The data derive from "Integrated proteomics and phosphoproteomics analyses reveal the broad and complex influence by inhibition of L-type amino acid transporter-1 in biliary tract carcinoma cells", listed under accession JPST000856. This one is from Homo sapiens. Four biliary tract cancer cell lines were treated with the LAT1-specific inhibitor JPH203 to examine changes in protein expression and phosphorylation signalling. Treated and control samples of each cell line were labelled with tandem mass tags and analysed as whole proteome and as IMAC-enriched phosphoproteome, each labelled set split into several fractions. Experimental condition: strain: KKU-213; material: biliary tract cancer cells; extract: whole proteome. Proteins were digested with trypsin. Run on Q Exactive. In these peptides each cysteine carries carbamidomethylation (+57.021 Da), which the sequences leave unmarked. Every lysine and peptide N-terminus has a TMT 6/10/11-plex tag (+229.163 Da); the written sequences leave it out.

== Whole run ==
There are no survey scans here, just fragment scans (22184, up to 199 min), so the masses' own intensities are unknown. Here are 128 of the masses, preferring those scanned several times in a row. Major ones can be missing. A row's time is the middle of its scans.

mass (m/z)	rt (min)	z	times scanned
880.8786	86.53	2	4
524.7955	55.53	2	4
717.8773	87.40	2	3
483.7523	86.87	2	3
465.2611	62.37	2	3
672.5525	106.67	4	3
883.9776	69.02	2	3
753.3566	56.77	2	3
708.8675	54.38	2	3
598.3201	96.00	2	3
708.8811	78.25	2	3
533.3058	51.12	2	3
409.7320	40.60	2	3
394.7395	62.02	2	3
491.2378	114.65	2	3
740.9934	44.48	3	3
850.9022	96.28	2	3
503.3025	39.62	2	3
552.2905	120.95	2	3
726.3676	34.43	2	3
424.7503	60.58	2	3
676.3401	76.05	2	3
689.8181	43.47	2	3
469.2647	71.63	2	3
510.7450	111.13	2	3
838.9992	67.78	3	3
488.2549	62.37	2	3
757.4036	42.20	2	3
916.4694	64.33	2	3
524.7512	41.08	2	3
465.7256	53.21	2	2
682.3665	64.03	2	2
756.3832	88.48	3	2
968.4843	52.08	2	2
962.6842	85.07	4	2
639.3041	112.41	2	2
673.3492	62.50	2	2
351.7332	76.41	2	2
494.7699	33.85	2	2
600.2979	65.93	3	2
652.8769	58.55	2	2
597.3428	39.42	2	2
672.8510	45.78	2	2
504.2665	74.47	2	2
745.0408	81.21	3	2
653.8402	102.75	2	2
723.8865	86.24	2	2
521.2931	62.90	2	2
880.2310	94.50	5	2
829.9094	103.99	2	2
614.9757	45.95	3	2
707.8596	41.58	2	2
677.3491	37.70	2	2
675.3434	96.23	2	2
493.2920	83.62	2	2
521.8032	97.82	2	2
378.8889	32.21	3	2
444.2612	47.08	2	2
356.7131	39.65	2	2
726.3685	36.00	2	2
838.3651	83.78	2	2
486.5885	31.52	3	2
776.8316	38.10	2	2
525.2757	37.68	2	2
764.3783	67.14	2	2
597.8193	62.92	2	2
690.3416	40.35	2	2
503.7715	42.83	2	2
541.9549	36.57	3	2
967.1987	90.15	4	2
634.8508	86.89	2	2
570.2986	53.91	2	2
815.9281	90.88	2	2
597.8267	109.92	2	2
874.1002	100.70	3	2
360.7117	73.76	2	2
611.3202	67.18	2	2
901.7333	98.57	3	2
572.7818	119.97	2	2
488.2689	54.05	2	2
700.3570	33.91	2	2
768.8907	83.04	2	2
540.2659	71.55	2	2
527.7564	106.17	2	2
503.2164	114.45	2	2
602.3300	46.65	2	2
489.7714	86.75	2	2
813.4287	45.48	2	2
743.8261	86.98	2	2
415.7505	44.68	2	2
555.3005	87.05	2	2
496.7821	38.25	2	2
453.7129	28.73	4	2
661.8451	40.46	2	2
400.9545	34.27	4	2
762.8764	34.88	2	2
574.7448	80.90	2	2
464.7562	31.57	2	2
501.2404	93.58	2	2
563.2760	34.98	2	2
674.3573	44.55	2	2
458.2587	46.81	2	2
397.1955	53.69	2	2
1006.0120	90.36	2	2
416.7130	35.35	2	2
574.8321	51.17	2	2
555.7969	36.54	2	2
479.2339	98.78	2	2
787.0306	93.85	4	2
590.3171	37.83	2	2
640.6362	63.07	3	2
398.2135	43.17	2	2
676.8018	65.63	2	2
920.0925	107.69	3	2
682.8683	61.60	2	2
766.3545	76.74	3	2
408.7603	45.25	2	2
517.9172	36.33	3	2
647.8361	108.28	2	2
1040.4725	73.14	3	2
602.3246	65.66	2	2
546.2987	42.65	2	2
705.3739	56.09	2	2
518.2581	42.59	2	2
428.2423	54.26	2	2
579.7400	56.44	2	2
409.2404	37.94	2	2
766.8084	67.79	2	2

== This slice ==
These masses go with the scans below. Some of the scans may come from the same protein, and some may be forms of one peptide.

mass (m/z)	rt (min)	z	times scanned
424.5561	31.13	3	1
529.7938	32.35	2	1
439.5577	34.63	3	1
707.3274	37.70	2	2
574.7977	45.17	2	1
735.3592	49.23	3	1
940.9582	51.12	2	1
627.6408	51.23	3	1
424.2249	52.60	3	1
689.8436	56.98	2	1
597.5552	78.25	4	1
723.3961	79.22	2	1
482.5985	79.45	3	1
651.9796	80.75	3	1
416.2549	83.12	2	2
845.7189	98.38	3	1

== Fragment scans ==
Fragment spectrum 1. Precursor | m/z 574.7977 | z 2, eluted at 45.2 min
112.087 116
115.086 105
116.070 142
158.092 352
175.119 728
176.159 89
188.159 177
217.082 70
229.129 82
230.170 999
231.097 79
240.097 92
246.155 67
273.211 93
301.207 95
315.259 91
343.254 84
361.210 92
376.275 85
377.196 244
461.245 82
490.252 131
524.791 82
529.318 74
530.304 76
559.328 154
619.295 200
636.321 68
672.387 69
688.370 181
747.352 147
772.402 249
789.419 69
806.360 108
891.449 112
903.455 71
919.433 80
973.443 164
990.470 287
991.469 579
Shortlist:
#1 MEEQQVR	99%
Annotated peaks:
whole tag: 230.17
y1: 175.12
y1-NH3: 158.09
b3: 619.30
b4: 747.35
b2: 490.25
immonium R-NH3: 112.09
b1: 361.21
y4: 530.30

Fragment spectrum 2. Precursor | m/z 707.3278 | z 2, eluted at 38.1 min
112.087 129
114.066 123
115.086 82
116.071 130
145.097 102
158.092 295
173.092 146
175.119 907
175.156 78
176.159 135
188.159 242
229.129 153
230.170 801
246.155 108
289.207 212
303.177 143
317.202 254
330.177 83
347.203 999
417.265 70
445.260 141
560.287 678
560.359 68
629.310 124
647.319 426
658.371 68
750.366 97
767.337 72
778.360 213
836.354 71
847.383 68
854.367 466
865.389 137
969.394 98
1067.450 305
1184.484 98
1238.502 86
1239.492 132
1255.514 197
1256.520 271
Shortlist:
#1 SQDSMSSDTAR	99%
Annotated peaks:
y3: 347.20
y1: 175.12
whole tag: 230.17
b3: 560.29
y8: 854.37
b4: 647.32
b8: 1067.45
y1-NH3: 158.09
b1: 317.20
b5: 778.36
a1: 289.21
y2-NH3: 229.13
internal-TA: 173.09
b2: 445.26
b6: 865.39
immonium R-NH3: 112.09
b4-H2O: 629.31
y2: 246.16
internal-TA-CO: 145.10
y9: 969.39
a5: 750.37
y3-NH3: 330.18
y7: 767.34
y8-H2O: 836.35
a2: 417.27
b6-H2O: 847.38

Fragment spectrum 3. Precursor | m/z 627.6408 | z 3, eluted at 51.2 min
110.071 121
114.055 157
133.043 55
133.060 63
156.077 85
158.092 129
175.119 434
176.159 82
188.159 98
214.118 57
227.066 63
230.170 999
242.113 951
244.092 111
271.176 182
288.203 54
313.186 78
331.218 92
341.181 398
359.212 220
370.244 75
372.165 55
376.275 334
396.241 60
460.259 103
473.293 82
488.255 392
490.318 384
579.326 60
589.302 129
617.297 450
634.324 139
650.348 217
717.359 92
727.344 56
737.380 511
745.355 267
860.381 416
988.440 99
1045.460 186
Shortlist:
#1 EEEQDQGVSCNK	99%
Annotated peaks:
whole tag: 230.17
y4: 737.38
b3: 617.30
b5: 860.38
b2: 488.26
y2: 490.32
y1: 376.28
b4: 745.36
b1: 359.21
y3: 650.35
b7: 1045.46
a3: 589.30
internal-QD: 244.09
a2: 460.26
b6: 988.44
a4: 717.36
a1: 331.22
y2-NH3: 473.29
b4-H2O: 727.34
immonium C(cam): 133.04

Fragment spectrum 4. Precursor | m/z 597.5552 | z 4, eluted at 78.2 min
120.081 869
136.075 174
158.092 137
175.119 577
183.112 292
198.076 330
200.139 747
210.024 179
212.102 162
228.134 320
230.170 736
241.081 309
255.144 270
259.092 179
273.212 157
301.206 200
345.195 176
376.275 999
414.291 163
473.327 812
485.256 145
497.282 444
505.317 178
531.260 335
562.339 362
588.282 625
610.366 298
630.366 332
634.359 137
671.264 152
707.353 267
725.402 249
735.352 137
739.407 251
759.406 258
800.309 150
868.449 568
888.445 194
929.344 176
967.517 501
Shortlist:
#1 AISEEEEEVDPNTQNPK	90%
Annotated peaks:
y1: 376.28
y2: 473.33
whole tag: 230.17
b4: 630.37
b5: 759.41
b1: 301.21
b6: 888.45
b2: 414.29
a1: 273.21

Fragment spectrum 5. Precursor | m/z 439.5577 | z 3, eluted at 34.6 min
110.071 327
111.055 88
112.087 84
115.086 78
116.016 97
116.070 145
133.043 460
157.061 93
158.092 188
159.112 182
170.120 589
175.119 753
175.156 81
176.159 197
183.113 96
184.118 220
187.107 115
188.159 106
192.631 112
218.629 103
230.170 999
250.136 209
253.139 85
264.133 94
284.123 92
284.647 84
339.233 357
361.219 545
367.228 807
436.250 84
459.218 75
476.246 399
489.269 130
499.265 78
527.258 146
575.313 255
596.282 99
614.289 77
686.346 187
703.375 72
Shortlist:
#1 HCSQVDSVR	99%
Annotated peaks:
whole tag: 230.17
b1: 367.23
y1: 175.12
y3: 361.22
immonium C(cam): 133.04
y4: 476.25
a1: 339.23
immonium H: 110.07
y5: 575.31
b1++: 184.12
y1-NH3: 158.09
y6-NH3: 686.35
internal-SV-CO: 159.11
b2: 527.26
internal-SV: 187.11
b3-H2O: 596.28
b2++: 264.13
immonium R-NH3: 112.09
a2: 499.27
b3: 614.29
y4-NH3: 459.22
y6: 703.38

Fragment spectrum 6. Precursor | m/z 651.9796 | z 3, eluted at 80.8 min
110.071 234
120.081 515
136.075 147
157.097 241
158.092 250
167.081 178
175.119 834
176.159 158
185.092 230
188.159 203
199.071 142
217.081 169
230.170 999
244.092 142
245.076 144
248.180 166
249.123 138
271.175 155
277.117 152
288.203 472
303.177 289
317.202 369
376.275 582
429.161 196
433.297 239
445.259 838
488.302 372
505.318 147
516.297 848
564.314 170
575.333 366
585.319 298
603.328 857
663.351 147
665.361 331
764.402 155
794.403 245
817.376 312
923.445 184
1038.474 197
Shortlist:
#1 SQASPSEDEETFELR	99%
Annotated peaks:
whole tag: 230.17
b4: 603.33
b3: 516.30
b2: 445.26
y1: 175.12
immonium F: 120.08
y2: 288.20
a3: 488.30
b1: 317.20
a4: 575.33
y5: 665.36
b4-H2O: 585.32
y1-NH3: 158.09
y6: 794.40
internal-SP-CO: 157.10
internal-SP: 185.09
y8: 1038.47
internal-PSED: 429.16
y7: 923.45
internal-SP-H2O: 167.08
y4: 564.31
internal-SE: 217.08
y2-NH3: 271.18
internal-FE: 277.12
internal-ED: 245.08
internal-SE-H2O: 199.07
internal-TF: 249.12

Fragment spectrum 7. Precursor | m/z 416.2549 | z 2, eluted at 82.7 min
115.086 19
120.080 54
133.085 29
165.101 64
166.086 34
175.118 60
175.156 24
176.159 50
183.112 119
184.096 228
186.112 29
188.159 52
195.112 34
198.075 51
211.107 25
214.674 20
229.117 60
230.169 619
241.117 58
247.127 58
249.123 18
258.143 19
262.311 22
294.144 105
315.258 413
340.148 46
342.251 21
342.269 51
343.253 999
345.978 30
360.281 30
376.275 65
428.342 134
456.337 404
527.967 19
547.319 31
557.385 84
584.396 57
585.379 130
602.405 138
Shortlist: not identified

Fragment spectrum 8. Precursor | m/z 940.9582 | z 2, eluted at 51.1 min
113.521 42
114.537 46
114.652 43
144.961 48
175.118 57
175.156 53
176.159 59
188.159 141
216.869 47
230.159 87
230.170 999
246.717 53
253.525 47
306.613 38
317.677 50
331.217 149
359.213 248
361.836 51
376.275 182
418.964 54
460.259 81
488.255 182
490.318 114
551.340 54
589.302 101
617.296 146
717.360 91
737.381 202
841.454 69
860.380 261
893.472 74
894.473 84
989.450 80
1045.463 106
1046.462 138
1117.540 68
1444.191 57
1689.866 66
Same neutral mass as scan 3, at another charge and at about the same time. Recurring here: scan 3's b1, b2, b3, b5, b7, y1, y2 and y4.
Shortlist:
#1 EEEQDQGVSCNK	99%
Annotated peaks:
whole tag: 230.17
b5: 860.38
b1: 359.21
y4: 737.38
y1: 376.28
b2: 488.26
a1: 331.22
b3: 617.30
b7 13C: 1046.46
y2: 490.32
b7: 1045.46
a3: 589.30
y6 13C: 894.47
a2: 460.26
y6: 893.47

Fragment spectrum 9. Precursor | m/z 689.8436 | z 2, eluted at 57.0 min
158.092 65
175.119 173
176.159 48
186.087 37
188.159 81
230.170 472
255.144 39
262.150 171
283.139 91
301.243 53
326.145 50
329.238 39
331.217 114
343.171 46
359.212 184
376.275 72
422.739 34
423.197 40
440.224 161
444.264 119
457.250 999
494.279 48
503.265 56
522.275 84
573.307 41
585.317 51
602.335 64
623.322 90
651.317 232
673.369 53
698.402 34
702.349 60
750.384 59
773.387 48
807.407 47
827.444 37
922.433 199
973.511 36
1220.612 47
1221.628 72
Shortlist:
#1 EYEVGDPGQR	99%
Annotated peaks:
y4: 457.25
whole tag: 230.17
b3: 651.32
b6: 922.43
b1: 359.21
y1: 175.12
y4-NH3: 440.22
a1: 331.22
internal-PGQ: 283.14
a3: 623.32
b2: 522.28
y1-NH3: 158.09
b4: 750.38
a2: 494.28
b5: 807.41
y3-NH3: 343.17
internal-GQ: 186.09

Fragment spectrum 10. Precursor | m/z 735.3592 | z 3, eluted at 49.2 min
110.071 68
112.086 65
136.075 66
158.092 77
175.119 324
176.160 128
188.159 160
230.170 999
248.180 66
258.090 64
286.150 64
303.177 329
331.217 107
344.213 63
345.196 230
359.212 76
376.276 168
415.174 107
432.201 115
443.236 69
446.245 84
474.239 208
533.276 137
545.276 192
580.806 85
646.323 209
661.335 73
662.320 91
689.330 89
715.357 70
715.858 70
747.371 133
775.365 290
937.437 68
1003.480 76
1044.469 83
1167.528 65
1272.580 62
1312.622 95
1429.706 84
Shortlist:
#1 DEATEPGDQENKPCR	99%
Annotated peaks:
whole tag: 230.17
y1: 175.12
b5: 775.37
b1: 345.20
b4: 646.32
b2: 474.24
b3: 545.28
a5: 747.37
y3: 432.20
y3-NH3: 415.17
y7++: 580.81
a2: 446.25
y10: 1429.71
b8: 1044.47
y1-NH3: 158.09
y10++ 13C: 715.86
y10++: 715.36
immonium R-NH3: 112.09

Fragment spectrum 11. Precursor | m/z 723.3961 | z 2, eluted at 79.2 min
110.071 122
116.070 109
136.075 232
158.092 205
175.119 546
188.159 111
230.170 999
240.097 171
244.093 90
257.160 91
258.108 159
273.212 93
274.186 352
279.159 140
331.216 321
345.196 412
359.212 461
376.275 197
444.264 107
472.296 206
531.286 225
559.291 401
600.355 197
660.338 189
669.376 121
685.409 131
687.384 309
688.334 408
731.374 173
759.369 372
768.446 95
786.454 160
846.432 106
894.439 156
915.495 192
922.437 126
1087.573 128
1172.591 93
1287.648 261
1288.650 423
Shortlist:
#1 ELQSVEQEVR	99%
Annotated peaks:
whole tag: 230.17
y1: 175.12
b1: 359.21
y2: 274.19
a1: 331.22
b4: 687.38
y4: 531.29
b2: 472.30
y1-NH3: 158.09
b3: 600.36
b6: 915.50
internal-EQ-H2O: 240.10
b5: 786.45
internal-EQ: 258.11
y9: 1087.57
b4-H2O: 669.38
y7: 846.43
b5-H2O: 768.45
b8: 1172.59
y2-NH3: 257.16

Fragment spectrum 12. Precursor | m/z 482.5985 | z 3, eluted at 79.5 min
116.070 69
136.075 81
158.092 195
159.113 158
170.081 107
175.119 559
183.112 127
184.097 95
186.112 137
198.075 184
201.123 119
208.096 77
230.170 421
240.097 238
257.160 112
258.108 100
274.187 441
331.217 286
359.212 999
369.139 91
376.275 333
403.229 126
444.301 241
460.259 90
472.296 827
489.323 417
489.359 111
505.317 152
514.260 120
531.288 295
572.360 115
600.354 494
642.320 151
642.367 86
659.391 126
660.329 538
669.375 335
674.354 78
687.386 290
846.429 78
Same neutral mass as scan 11, in a different charge state and at about the same time. Shared peaks include scan 11's b1, b2, b3, b4, y1, y2, y4 and y7.
Shortlist:
#1 ELQSVEQEVR	99%
Annotated peaks:
b1: 359.21
b2: 472.30
y1: 175.12
y5: 660.33
b3: 600.35
y2: 274.19
whole tag: 230.17
b4-H2O: 669.38
y4: 531.29
b4: 687.39
a1: 331.22
a2: 444.30
internal-EQ-H2O: 240.10
y1-NH3: 158.09
y5-H2O: 642.32
a4: 659.39
y3: 403.23
y4-NH3: 514.26
a3: 572.36
y2-NH3: 257.16
internal-EQ: 258.11
y7: 846.43

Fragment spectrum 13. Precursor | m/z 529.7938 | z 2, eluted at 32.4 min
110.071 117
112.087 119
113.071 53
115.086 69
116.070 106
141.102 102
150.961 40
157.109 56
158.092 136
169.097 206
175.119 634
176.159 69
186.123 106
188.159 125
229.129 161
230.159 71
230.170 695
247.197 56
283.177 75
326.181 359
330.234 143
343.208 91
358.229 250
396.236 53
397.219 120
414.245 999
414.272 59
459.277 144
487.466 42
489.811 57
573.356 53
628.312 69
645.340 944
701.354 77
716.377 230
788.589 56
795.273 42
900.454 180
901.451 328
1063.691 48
Shortlist:
#1 QTADAPAR	98%
Annotated peaks:
y4: 414.25
b4: 645.34
whole tag: 230.17
y1: 175.12
y3-NH3: 326.18
b1: 358.23
b5: 716.38
internal-AP: 169.10
y2-NH3: 229.13
b2: 459.28
a1: 330.23
y1-NH3: 158.09
y4-NH3: 397.22
immonium R-NH3: 112.09
internal-AP-CO: 141.10
y3: 343.21
y7: 701.35
b4-NH3: 628.31
y1-H2O: 157.11
y4-H2O: 396.24

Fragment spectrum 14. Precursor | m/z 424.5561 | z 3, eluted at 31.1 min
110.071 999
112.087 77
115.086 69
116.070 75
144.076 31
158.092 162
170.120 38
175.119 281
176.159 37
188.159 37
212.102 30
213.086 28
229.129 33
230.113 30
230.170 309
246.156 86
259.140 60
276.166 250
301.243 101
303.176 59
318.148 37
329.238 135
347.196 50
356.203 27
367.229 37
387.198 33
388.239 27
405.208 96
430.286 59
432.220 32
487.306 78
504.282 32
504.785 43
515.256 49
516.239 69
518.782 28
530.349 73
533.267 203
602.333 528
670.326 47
Shortlist:
#1 VTGDHQETR	99%
Annotated peaks:
immonium H: 110.07
b4: 602.33
whole tag: 230.17
y1: 175.12
y2: 276.17
y4: 533.27
y1-NH3: 158.09
b1: 329.24
a1: 301.24
y3: 405.21
b3: 487.31
immonium R-NH3: 112.09
y4-NH3: 516.24
y2-NH3: 259.14
b2: 430.29
y4-H2O: 515.26
y5: 670.33
y3-H2O: 387.20

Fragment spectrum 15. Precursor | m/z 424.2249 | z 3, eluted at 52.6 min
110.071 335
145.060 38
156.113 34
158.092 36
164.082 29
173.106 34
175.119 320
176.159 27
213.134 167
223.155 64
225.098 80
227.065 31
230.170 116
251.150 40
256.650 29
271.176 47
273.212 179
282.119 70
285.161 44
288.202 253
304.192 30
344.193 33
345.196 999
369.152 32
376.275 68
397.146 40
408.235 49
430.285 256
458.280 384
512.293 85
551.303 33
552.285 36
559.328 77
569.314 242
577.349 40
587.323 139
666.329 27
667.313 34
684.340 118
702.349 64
Shortlist:
#1 DLEN(+0.98)GSHIR	99%
Annotated peaks:
b1: 345.20
b2: 458.28
immonium H: 110.07
y1: 175.12
a2: 430.29
y2: 288.20
y5: 569.31
y3++: 213.13
b3: 587.32
y6: 684.34
whole tag: 230.17
y4: 512.29
internal-SH: 225.10
a3: 559.33
internal-GSH: 282.12
b4: 702.35
internal-HI-CO: 223.16
y3-NH3: 408.24
y2-NH3: 271.18
y5++: 285.16
internal-N(+0.98)GSH: 397.15
internal-HI: 251.15
internal-GS: 145.06
y5-NH3: 552.29
y1-NH3: 158.09
y6-NH3: 667.31
y5-H2O: 551.30
y4++: 256.65
y6-H2O: 666.33

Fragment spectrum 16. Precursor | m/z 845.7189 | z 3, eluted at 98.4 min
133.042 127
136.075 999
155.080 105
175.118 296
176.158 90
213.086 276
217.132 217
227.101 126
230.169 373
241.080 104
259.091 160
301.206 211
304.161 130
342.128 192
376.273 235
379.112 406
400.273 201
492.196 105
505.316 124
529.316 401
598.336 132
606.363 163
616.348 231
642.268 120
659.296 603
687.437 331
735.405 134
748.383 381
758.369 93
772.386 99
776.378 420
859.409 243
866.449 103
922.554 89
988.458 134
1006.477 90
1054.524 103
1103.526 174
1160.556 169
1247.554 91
Shortlist:
#1 AVESCPDEEEGPFSLPEEER	99%
Annotated peaks:
y5: 659.30
b5: 776.38
b3: 529.32
a5: 748.38
whole tag: 230.17
y1: 175.12
internal-PD: 213.09
y7: 859.41
b4: 616.35
b1: 301.21
b2: 400.27
internal-PDE: 342.13
y9: 1103.53
y10: 1160.56
internal-EE: 259.09
b7: 988.46
b4-H2O: 598.34
y2: 304.16
immonium C(cam): 133.04
internal-PE: 227.10
y5-NH3: 642.27
internal-GP: 155.08
internal-EE-H2O: 241.08
y6: 772.39
b5-H2O: 758.37
y8: 1006.48

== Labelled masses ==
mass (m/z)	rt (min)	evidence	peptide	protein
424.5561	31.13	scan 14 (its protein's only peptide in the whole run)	VTGDHQETR	SENP5 (rests on one peptide)
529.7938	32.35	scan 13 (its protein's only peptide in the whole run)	QTADAPAR	AMOTL2 (rests on one peptide)
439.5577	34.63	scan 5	HCSQVDSVR	CTTN
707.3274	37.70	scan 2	SQDSMSSDTAR	MCM3
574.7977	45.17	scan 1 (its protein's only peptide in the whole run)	MEEQQVR	SMC6 (rests on one peptide)
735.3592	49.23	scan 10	DEATEPGDQENKPCR	HTT
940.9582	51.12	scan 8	EEEQDQGVSCNK	ARID1A
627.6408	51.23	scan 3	EEEQDQGVSCNK	ARID1A
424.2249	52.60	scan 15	DLEN(+0.98)GSHIR	MCM3
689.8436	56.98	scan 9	EYEVGDPGQR	ARID1A
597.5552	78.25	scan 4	AISEEEEEVDPNTQNPK	HTT
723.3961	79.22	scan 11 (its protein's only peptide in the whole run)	ELQSVEQEVR	TBRG4 (rests on one peptide)
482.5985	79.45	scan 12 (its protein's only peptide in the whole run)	ELQSVEQEVR	TBRG4 (rests on one peptide)
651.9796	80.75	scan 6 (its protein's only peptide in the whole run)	SQASPSEDEETFELR	TNFAIP1 (rests on one peptide)
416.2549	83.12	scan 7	unlabelled	-
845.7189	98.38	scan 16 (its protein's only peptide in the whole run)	AVESCPDEEEGPFSLPEEER	ARHGEF18 (rests on one peptide)

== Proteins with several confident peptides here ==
- Scans 2 and 15: 2 peptides of DNA replication licensing factor MCM3 (MCM3, P25205). These scans cover residues 328-336 and 599-609 of its 808 residues.
- Scans 3, 8 and 9: 2 peptides of AT-rich interactive domain-containing protein 1A (ARID1A, O14497). These scans cover residues 1733-1742 and 2034-2045 of its 2285 residues.
- Scans 4 and 10: 2 peptides of Huntingtin (HTT, P42858). These scans cover residues 651-665 and 2338-2354 of its 3142 residues.